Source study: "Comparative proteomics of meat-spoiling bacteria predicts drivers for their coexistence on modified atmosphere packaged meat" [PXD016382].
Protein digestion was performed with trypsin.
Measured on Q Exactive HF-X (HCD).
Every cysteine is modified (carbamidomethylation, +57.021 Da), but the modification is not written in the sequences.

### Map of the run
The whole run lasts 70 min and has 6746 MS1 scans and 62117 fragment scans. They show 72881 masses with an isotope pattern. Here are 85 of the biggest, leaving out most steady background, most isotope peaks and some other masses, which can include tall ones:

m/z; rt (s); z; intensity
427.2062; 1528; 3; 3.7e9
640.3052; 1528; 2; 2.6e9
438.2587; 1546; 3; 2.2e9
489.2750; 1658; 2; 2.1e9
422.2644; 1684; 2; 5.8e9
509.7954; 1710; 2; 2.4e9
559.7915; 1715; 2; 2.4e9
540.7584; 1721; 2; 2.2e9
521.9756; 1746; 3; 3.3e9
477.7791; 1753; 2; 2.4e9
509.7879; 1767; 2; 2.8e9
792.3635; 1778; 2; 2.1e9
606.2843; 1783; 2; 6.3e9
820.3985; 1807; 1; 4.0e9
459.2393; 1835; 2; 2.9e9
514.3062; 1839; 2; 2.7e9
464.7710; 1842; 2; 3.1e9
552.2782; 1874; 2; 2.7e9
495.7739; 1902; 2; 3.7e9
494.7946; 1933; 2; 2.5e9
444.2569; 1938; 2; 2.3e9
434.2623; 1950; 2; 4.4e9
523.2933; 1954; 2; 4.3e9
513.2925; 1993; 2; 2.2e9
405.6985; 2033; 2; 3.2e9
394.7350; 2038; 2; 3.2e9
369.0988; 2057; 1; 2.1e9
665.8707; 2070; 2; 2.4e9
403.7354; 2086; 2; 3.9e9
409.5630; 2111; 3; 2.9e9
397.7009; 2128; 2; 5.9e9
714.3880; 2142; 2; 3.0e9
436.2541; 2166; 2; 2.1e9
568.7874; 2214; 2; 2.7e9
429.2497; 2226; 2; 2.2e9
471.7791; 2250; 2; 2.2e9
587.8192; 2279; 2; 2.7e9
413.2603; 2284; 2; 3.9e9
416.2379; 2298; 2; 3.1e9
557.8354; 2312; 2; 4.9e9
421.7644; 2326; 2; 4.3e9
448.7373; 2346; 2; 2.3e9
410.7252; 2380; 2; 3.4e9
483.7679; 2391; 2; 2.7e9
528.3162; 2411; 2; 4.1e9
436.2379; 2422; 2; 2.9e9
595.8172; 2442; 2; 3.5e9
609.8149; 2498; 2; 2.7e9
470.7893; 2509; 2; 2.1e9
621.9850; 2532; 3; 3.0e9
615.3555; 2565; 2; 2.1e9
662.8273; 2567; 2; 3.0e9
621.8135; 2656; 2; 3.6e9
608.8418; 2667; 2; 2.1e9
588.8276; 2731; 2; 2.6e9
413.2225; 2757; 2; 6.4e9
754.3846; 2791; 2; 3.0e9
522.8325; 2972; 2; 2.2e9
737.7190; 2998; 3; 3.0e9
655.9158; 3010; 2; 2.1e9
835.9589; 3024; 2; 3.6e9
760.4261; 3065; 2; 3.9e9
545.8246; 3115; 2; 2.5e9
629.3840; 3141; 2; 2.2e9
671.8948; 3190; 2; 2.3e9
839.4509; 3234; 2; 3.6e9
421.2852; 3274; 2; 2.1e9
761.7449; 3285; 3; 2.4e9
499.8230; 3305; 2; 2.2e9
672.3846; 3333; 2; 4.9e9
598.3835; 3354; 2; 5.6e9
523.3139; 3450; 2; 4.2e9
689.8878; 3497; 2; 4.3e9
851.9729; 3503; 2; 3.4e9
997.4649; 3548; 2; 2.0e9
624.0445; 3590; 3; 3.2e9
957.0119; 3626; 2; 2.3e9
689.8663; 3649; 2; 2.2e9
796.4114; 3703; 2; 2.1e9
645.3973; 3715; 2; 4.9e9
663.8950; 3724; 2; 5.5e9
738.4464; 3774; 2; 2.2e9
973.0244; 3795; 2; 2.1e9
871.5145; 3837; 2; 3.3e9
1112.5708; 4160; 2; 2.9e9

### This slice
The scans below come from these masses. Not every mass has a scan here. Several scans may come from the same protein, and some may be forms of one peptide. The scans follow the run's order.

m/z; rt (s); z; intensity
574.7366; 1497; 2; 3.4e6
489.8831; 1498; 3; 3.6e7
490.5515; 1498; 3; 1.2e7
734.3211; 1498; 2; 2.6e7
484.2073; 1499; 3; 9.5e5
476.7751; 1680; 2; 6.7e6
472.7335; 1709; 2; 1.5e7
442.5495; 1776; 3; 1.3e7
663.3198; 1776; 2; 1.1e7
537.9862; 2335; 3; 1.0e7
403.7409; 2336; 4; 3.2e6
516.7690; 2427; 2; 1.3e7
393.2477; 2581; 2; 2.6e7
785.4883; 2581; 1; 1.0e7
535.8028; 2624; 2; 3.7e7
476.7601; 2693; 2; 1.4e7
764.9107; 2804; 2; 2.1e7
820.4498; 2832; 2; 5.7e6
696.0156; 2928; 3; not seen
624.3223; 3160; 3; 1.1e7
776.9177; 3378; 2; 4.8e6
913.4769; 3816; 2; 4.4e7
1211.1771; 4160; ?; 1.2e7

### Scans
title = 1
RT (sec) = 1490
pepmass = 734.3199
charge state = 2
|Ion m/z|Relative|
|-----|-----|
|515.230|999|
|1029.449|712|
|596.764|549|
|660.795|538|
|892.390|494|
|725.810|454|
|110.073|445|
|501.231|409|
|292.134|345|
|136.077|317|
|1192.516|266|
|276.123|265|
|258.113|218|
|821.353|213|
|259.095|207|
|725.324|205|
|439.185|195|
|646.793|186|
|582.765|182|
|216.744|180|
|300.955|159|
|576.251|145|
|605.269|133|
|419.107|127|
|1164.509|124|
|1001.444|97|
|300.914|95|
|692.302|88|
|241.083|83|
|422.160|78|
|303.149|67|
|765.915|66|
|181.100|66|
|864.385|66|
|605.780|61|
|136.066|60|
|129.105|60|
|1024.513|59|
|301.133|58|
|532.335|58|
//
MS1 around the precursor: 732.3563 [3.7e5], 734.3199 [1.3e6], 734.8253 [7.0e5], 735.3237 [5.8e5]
Potential peptides:
- YRDQEEAHYQE, 99%
Identified fragments: [(110.073, "imm. H"), (136.077, "imm. Y"), (258.113, "y2-H2O"), (259.095, "y2-NH3"), (276.123, "y2"), (292.134, "internal YQ"), (301.133, "internal HY"), (303.149, "b2-NH3"), (422.160, "y3-NH3"), (439.185, "y3"), (515.230, "b8 2+"), (576.251, "y4"), (596.764, "b9 2+"), (660.795, "b10 2+"), (692.302, "b5"), (725.324, "precursor-H2O 2+"), (725.810, "precursor-NH3 2+"), (821.353, "b6"), (892.390, "b7"), (1029.449, "b8"), (1192.516, "b9")]

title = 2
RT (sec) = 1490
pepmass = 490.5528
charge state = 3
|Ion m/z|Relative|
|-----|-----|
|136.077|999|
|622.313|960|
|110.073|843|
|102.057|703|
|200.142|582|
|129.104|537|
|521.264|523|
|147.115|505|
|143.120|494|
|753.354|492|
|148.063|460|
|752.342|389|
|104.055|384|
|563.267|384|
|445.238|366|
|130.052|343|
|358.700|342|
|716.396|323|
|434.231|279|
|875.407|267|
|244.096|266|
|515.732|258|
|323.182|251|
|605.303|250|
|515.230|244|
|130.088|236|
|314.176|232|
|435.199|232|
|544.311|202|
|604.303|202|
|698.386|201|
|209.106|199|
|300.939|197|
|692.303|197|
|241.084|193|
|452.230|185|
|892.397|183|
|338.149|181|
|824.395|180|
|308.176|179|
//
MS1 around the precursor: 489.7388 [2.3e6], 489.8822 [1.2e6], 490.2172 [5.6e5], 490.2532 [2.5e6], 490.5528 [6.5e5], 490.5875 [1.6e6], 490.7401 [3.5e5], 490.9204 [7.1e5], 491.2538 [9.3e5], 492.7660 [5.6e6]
Potential peptides:
- YRDQEEAHYQE as its M+2 isotope, 99%
Identified fragments: [(102.057, "imm. E"), (110.073, "imm. H"), (130.052, "y1-H2O"), (136.077, "imm. Y"), (148.063, "y1"), (338.149, "b5-NH3 2+"), (435.199, "b3"), (515.230, "b8 2+"), (515.732, "b8 2+ iso1"), (563.267, "b4"), (692.303, "b5"), (892.397, "b7")]

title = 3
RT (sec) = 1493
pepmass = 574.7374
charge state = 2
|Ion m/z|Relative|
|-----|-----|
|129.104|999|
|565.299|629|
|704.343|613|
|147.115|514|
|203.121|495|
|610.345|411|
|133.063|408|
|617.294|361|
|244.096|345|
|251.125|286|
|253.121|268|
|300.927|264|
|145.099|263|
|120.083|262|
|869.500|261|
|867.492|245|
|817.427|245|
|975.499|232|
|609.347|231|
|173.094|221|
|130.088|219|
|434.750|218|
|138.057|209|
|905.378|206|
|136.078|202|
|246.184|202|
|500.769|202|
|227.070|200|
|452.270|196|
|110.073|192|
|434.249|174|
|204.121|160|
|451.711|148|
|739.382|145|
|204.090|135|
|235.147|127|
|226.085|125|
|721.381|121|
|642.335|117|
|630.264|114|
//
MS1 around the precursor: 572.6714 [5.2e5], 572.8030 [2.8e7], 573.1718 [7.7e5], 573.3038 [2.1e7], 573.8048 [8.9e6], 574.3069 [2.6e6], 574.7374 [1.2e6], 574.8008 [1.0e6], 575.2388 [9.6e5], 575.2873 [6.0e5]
Potential peptides: not identified

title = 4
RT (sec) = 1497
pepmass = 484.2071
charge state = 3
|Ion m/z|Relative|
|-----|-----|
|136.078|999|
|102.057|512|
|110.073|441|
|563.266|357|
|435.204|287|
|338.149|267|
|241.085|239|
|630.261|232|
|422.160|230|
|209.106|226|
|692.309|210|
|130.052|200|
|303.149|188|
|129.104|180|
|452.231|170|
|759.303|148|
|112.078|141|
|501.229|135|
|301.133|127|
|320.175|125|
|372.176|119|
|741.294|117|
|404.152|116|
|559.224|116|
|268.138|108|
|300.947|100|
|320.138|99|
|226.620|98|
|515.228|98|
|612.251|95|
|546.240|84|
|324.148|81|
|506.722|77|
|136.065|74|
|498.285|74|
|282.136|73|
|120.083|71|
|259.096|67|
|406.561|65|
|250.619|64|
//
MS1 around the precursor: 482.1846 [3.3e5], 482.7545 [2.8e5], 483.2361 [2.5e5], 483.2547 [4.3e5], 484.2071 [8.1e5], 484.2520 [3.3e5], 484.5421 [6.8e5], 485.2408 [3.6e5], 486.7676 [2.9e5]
Compared with scan 1, this peptide measures about 17.03 Da lighter. Shared peaks include that scan's b5 and b8 2+. Moved by the same mass: that scan's y2 to 259.096, y3 to 422.160, y4 to 559.224.
Potential peptides:
- YRDQEEAHYQ[-17.0265]E, 70%
Identified fragments: [(102.057, "imm. E"), (110.073, "imm. H"), (130.052, "y1-H2O"), (136.078, "imm. Y"), (209.106, "internal AH"), (241.085, "y2-H2O"), (259.096, "y2"), (282.136, "b4 2+"), (301.133, "internal HY"), (303.149, "b2-NH3"), (320.175, "b2"), (338.149, "b5-NH3 2+"), (404.152, "y3-H2O"), (422.160, "y3"), (435.204, "b3"), (515.228, "b8 2+"), (546.240, "b4-NH3"), (559.224, "y4"), (563.266, "b4"), (612.251, "y5-H2O"), (630.261, "y5"), (692.309, "b5"), (741.294, "y6-H2O"), (759.303, "y6")]

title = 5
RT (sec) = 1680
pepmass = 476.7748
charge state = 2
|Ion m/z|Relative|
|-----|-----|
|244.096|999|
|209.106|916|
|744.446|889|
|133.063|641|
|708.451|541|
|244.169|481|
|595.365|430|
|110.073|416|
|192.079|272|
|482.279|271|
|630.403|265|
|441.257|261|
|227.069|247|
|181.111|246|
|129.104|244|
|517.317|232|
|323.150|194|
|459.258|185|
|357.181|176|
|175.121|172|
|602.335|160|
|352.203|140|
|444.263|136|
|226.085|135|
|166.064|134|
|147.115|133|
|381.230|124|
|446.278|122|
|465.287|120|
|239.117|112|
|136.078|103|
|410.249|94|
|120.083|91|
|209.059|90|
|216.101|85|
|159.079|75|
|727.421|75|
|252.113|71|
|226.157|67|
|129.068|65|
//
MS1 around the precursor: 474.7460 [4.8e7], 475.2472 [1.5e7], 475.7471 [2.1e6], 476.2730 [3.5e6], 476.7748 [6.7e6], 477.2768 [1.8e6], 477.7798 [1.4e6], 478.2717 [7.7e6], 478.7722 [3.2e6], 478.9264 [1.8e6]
Potential peptides:
- AHNLALASR, 98%
Identified fragments: [(110.073, "imm. H"), (175.121, "y1"), (181.111, "a2"), (209.106, "b2"), (323.150, "b3"), (441.257, "y8 2+"), (446.278, "y4"), (517.317, "y5"), (630.403, "y6"), (727.421, "y7-NH3"), (744.446, "y7")]
Likely co-fragmented peptide: DQLLTHPK (2+), giving y1 147.115, b2 244.096, y2 244.169, b3 357.181, y3 381.230, y4 482.279, y5 595.365, y6 708.451

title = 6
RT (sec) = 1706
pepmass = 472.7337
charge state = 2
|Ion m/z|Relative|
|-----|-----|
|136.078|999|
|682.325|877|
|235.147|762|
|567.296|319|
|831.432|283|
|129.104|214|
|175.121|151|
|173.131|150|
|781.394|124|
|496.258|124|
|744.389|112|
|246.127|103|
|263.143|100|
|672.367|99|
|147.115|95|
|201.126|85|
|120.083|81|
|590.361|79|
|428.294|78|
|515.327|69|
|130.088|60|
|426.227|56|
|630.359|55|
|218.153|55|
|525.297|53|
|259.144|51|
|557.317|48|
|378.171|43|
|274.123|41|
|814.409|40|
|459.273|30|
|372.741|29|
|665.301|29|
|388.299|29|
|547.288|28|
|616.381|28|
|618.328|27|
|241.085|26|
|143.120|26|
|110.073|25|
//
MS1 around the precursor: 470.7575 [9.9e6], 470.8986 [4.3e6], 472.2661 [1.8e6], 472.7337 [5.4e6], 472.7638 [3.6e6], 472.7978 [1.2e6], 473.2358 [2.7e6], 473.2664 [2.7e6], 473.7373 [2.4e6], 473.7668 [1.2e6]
Potential peptides:
- YVDAGYTR, 99%
Identified fragments: [(136.078, "imm. Y"), (175.121, "y1"), (235.147, "a2"), (259.144, "y2-NH3"), (263.143, "b2"), (378.171, "b3"), (496.258, "y4"), (567.296, "y5"), (665.301, "y6-NH3"), (682.325, "y6"), (781.394, "y7")]
Likely co-fragmented peptide: ISNDSPIAK (2+), giving y1 147.115, b2 201.126, y2 218.153, y4 428.294, y5 515.327, y6 630.359, y8 831.432

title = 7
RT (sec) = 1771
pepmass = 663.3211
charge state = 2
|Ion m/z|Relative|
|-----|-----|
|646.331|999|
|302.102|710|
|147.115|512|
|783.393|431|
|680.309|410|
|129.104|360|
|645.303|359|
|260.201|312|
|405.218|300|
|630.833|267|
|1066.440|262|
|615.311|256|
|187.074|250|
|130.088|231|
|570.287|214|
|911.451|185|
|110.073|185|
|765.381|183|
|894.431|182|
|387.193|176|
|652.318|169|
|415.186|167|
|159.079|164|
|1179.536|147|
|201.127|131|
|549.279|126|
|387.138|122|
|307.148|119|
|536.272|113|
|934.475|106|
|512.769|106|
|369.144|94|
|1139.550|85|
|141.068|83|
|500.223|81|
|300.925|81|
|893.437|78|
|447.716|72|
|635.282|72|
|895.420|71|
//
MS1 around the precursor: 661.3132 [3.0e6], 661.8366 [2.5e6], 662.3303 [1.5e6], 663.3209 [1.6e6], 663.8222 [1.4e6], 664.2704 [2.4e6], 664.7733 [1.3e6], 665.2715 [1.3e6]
Potential peptides:
- GEDIQHPCEIK, 99%
Identified fragments: [(110.073, "imm. H"), (129.104, "y1-H2O"), (130.088, "y1-NH3"), (147.115, "y1"), (159.079, "a2"), (187.074, "b2"), (260.201, "y2"), (302.102, "b3"), (387.138, "internal PCE"), (387.193, "a4"), (415.186, "b4"), (447.716, "y7-NH3 2+"), (500.223, "internal PCEI"), (512.769, "y8 2+"), (549.279, "y4"), (570.287, "y9 2+"), (646.331, "y5"), (652.318, "a6"), (680.309, "b6"), (765.381, "y6-H2O"), (783.393, "y6"), (893.437, "y7-H2O"), (894.431, "y7-NH3"), (911.451, "y7"), (1066.440, "b9"), (1179.536, "b10")]

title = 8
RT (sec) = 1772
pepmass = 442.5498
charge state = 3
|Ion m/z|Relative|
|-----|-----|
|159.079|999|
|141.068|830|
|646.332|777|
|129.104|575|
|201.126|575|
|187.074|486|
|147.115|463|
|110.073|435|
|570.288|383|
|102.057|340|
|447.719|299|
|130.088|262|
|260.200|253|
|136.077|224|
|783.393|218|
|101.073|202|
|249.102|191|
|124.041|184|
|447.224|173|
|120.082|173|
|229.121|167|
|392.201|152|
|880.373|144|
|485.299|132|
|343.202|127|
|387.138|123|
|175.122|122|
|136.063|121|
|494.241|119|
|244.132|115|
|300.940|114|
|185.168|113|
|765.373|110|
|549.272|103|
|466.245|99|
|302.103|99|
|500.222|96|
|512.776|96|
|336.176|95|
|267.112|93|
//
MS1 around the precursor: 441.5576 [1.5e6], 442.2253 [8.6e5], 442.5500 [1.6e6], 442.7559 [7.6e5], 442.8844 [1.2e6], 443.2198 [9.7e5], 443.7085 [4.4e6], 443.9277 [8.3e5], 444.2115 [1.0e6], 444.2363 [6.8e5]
The same neutral mass as scan 7, in a different charge state and at about the same time. Recurring here: scan 7's b3, y1, y2, y4, y5, y6, y8 2+ and y9 2+.
Potential peptides:
- GEDIQHPCEIK, 99%
Identified fragments: [(101.073, "imm. Q"), (102.057, "imm. E"), (110.073, "imm. H"), (129.104, "y1-H2O"), (130.088, "y1-NH3"), (147.115, "y1"), (159.079, "a2"), (187.074, "b2"), (201.126, "internal DI-CO"), (229.121, "internal DI"), (260.200, "y2"), (302.103, "b3"), (387.138, "internal PCE"), (392.201, "y6 2+"), (447.224, "y7-H2O 2+"), (447.719, "y7-NH3 2+"), (494.241, "internal DIQH"), (500.222, "internal PCEI"), (512.776, "y8 2+"), (549.272, "y4"), (570.288, "y9 2+"), (646.332, "y5"), (783.393, "y6")]

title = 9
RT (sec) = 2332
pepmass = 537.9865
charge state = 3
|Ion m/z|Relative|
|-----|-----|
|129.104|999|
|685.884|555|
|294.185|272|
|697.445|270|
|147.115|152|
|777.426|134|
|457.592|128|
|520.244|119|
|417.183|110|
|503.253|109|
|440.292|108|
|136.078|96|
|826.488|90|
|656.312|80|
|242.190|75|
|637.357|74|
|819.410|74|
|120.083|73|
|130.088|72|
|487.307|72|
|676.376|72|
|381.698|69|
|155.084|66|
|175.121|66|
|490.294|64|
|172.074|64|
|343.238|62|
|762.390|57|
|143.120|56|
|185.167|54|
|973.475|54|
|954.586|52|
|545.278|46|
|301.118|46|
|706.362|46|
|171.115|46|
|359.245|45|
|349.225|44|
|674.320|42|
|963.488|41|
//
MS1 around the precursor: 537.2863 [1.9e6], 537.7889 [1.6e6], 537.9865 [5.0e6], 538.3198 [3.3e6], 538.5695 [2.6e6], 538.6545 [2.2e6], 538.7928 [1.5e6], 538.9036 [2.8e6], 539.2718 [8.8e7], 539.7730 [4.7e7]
Potential peptides:
- IKPGFDKEPIQAIR, 99%
Identified fragments: [(120.083, "imm. F"), (175.121, "y1"), (242.190, "b2"), (349.225, "y6 2+"), (359.245, "y3"), (417.183, "internal PGFD"), (457.592, "y12 3+"), (487.307, "y4"), (520.244, "internal FDKE"), (545.278, "internal PGFDK"), (637.357, "y11 2+"), (674.320, "internal PGFDKE"), (685.884, "y12 2+"), (697.445, "y6"), (826.488, "y7"), (954.586, "y8")]

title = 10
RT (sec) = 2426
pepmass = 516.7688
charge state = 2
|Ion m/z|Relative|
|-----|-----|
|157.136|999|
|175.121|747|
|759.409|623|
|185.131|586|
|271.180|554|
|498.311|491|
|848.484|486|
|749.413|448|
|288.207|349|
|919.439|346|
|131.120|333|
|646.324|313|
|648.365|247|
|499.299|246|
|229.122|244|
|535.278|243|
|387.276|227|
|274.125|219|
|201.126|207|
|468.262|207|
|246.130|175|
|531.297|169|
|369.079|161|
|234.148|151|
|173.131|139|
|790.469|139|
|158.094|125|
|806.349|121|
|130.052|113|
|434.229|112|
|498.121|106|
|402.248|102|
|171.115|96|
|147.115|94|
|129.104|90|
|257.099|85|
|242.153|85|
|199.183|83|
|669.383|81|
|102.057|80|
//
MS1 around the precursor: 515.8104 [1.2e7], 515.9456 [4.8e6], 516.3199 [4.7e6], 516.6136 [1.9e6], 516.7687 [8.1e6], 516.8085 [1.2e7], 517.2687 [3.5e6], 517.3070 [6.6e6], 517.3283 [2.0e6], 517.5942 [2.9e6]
Potential peptides:
- ICLDENIR, 99%
Identified fragments: [(102.057, "imm. E"), (158.094, "y1-NH3"), (175.121, "y1"), (246.130, "a2"), (271.180, "y2-NH3"), (274.125, "b2"), (288.207, "y2"), (402.248, "y3"), (531.297, "y4"), (646.324, "y5"), (759.409, "y6"), (919.439, "y7")]
Likely co-fragmented peptide: AIVTLTAESK (2+), giving y1 147.115, b2 185.131, y2 234.148, y4 434.229, y5 535.278, y6 648.365, y7 749.413, y8 848.484

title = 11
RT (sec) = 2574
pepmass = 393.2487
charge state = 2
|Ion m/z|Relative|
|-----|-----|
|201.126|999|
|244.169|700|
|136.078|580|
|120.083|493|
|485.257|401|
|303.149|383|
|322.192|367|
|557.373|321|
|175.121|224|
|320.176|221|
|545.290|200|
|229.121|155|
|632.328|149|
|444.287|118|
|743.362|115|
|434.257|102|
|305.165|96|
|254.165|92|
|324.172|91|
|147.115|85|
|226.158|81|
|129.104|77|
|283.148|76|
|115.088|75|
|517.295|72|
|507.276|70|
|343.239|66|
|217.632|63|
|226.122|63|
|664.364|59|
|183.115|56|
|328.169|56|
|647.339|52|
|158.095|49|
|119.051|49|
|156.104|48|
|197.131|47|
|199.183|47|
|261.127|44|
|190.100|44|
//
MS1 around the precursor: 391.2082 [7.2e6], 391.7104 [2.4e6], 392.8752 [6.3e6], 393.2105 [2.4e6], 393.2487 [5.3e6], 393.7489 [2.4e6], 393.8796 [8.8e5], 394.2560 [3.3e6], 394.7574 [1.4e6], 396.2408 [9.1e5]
Potential peptides:
- DIITVPK, 90%
Identified fragments: [(129.104, "y1-H2O"), (147.115, "y1"), (201.126, "a2"), (226.158, "y2-H2O"), (229.121, "b2"), (244.169, "y2"), (343.239, "y3"), (444.287, "y4"), (557.373, "y5")]

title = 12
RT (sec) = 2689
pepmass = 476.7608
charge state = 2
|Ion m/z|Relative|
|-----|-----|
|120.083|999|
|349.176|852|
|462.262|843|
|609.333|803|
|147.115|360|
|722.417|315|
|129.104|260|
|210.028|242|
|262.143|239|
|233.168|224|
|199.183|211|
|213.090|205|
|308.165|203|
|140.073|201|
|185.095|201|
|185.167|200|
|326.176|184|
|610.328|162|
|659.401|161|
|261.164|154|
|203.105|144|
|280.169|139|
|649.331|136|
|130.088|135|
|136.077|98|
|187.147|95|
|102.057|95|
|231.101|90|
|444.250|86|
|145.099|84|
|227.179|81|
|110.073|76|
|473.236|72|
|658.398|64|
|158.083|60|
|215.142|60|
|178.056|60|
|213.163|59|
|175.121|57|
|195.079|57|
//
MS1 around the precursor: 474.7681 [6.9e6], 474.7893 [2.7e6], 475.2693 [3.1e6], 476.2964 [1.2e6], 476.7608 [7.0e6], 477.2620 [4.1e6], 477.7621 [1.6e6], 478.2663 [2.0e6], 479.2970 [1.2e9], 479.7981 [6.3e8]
Potential peptides:
- ETLFLSDK, 99%
Identified fragments: [(102.057, "a1"), (120.083, "imm. F"), (129.104, "y1-H2O"), (130.088, "y1-NH3"), (147.115, "y1"), (187.147, "internal TL-CO"), (203.105, "a2"), (213.090, "b2-H2O"), (215.142, "internal TL"), (231.101, "b2"), (233.168, "internal LF-CO"), (261.164, "internal LF"), (262.143, "y2"), (326.176, "b3-H2O"), (349.176, "y3"), (444.250, "y4-H2O"), (462.262, "y4"), (609.333, "y5"), (722.417, "y6")]

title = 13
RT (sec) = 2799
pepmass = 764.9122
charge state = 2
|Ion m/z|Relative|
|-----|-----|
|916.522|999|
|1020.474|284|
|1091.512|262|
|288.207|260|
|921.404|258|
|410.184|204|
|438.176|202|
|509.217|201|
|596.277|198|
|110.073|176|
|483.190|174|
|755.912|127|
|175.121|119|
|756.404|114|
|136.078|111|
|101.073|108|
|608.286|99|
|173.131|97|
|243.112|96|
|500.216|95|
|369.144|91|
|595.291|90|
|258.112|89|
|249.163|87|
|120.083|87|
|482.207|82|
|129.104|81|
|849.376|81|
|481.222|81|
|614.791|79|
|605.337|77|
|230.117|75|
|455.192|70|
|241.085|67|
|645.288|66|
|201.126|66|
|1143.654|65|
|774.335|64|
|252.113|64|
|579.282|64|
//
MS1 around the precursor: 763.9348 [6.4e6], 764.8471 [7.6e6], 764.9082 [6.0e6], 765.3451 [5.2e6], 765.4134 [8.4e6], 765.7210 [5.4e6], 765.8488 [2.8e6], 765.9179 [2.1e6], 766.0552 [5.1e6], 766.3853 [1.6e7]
Potential peptides:
- QEQNIPTITTDLR, 99%
Identified fragments: [(101.073, "a1"), (175.121, "y1"), (230.117, "a2"), (241.085, "b2-NH3"), (243.112, "internal QN"), (258.112, "b2"), (288.207, "y2"), (369.144, "b3-NH3"), (482.207, "b4-H2O"), (483.190, "b4-NH3"), (500.216, "b4"), (595.291, "b5-H2O"), (596.277, "b5-NH3"), (605.337, "y5"), (755.912, "precursor-H2O 2+"), (756.404, "precursor-NH3 2+"), (916.522, "y8"), (1143.654, "y10")]
Likely co-fragmented peptide: ADNHAVFECYFR (2+), giving b4 438.176, b5 509.217, b6 608.286, y4 645.288, y5 774.335, y6 921.404, y7 1020.474, y8 1091.512

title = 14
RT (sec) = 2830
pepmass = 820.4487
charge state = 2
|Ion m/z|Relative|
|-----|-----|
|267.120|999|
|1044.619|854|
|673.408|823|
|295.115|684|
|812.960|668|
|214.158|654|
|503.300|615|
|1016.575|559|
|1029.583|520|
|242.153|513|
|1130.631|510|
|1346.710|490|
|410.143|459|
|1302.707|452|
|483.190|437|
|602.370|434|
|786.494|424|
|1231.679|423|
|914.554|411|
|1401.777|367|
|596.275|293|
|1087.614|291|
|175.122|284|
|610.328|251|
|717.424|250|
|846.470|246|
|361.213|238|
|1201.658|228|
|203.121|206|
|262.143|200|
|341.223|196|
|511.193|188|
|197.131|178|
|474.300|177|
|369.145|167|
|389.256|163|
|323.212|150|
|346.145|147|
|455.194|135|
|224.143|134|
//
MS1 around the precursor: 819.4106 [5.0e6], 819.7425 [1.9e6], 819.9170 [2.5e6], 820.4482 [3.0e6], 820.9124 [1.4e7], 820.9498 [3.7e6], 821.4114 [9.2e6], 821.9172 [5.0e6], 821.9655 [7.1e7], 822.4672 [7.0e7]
Potential peptides:
- [-17.0265]-QEQNIPTITTDLRK, 60%
Identified fragments: [(369.145, "b3"), (483.190, "b4"), (596.275, "b5"), (1044.619, "y9")]

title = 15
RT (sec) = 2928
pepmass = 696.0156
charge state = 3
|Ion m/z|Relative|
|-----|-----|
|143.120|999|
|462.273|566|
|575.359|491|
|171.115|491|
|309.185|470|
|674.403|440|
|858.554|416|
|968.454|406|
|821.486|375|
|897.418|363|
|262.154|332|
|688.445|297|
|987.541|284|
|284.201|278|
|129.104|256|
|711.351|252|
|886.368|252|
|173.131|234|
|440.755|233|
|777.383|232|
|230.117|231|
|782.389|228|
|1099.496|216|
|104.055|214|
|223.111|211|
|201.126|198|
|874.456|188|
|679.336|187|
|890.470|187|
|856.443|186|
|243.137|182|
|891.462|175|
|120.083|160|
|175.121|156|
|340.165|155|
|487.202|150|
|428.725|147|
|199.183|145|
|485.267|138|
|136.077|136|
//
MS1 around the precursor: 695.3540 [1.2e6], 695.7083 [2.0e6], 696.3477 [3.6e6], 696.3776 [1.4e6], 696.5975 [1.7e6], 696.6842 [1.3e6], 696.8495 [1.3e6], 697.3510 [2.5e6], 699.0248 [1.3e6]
Potential peptides:
- ERYPNLTLMADANSAYTR, 90%
Identified fragments: [(104.055, "imm. M"), (136.077, "imm. Y"), (175.121, "y1"), (428.725, "b7-H2O 2+"), (485.267, "b8-H2O 2+"), (679.336, "b12-H2O 2+"), (711.351, "y6"), (782.389, "y7"), (856.443, "b7-H2O"), (874.456, "b7"), (897.418, "y8"), (968.454, "y9"), (987.541, "b8"), (1099.496, "y10")]

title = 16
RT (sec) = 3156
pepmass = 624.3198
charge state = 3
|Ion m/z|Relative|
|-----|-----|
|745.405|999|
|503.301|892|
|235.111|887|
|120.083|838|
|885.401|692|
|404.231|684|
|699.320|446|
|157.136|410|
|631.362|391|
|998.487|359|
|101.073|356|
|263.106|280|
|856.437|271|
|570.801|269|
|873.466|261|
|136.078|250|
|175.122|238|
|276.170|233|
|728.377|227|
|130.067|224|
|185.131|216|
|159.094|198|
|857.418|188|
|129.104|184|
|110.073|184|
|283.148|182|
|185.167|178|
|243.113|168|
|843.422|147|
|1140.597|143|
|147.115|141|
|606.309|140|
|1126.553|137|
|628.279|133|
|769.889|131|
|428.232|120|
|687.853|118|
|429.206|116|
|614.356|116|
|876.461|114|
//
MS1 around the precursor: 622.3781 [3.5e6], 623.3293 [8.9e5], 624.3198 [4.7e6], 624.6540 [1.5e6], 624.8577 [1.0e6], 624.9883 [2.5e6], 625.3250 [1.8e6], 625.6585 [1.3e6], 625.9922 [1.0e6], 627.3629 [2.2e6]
Potential peptides:
- DFLDHAWLQNQVQTR, 99%
Identified fragments: [(101.073, "imm. Q"), (110.073, "imm. H"), (120.083, "imm. F"), (159.094, "imm. W"), (175.122, "y1"), (235.111, "a2"), (243.113, "internal QN"), (263.106, "b2"), (276.170, "y2"), (404.231, "y3"), (428.232, "y7-H2O 2+"), (503.301, "y4"), (628.279, "b5"), (631.362, "y5"), (699.320, "b6"), (728.377, "y6-NH3"), (745.405, "y6"), (856.437, "y7-NH3"), (873.466, "y7"), (885.401, "b7"), (998.487, "b8"), (1126.553, "b9")]

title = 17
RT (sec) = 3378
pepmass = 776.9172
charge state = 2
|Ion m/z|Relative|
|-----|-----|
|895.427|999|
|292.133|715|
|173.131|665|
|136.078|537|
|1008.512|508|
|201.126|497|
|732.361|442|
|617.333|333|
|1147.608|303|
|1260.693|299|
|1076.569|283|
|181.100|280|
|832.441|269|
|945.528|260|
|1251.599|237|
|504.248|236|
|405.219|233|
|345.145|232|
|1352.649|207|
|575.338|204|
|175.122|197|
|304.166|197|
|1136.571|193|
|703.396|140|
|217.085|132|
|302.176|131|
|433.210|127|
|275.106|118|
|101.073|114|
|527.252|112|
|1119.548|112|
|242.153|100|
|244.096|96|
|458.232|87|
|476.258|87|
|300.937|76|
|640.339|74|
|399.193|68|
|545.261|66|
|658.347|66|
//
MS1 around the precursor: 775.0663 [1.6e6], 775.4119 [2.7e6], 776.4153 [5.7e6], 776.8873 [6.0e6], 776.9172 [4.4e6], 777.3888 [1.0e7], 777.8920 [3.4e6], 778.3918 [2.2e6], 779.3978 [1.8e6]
Potential peptides:
- YQLAMIEQPFGVR as its M+1 isotope, 99%
Identified fragments: [(101.073, "imm. Q"), (136.078, "imm. Y"), (175.122, "y1"), (275.106, "b2-NH3"), (292.133, "b2"), (405.219, "b3"), (476.258, "b4"), (575.338, "y5"), (703.396, "y6"), (832.441, "y7"), (945.528, "y8"), (1076.569, "y9"), (1147.608, "y10"), (1260.693, "y11")]

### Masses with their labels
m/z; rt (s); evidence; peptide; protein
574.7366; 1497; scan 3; unknown; -
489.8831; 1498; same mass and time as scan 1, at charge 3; YRDQEEAHYQE; Hydrolase (A0A7Z8D334)
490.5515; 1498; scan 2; YRDQEEAHYQE as its M+2 isotope; Hydrolase (A0A7Z8D334)
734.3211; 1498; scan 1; YRDQEEAHYQE; Hydrolase (A0A7Z8D334)
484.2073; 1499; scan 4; YRDQEEAHYQ[-17.0265]E (uncertain); Hydrolase (A0A7Z8D334), if the peptide is right
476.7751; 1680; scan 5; AHNLALASR; menC
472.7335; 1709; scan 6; YVDAGYTR; menC
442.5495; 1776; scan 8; GEDIQHPCEIK; menC
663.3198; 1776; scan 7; GEDIQHPCEIK; menC
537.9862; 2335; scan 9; IKPGFDKEPIQAIR; menC
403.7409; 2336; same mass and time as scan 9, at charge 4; IKPGFDKEPIQAIR; menC
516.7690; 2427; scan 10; ICLDENIR; menC
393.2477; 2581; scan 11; DIITVPK; Hydrolase (A0A7Z8D334)
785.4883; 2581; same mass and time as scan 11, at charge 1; DIITVPK; Hydrolase (A0A7Z8D334)
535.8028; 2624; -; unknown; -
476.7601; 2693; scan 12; ETLFLSDK; menC
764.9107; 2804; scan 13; QEQNIPTITTDLR; Hydrolase (A0A7Z8D334)
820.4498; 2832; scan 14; [-17.0265]-QEQNIPTITTDLRK (uncertain); Hydrolase (A0A7Z8D334), if the peptide is right
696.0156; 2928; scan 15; ERYPNLTLMADANSAYTR; menC
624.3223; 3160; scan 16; DFLDHAWLQNQVQTR; menC
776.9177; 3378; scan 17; YQLAMIEQPFGVR as its M+1 isotope; menC
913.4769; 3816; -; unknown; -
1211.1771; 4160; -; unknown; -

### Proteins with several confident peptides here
- Scans 1, 2, 11 and 13: 3 peptides of Hydrolase (CKN69_01575, A0A7Z8D334). These scans cover residues 5-17, 19-25 and 221-231 of its 231 residues. Scans 4 and 14 may belong here too.
- Scans 5, 6, 7, 8, 9, 10, 12, 15, 16 and 17: 9 peptides of o-succinylbenzoate synthase (menC, A0A7Z8CZT8). These scans cover residues 78-88, 153-160, 165-196, 208-243, 300-308 and 365-372 of its 372 residues.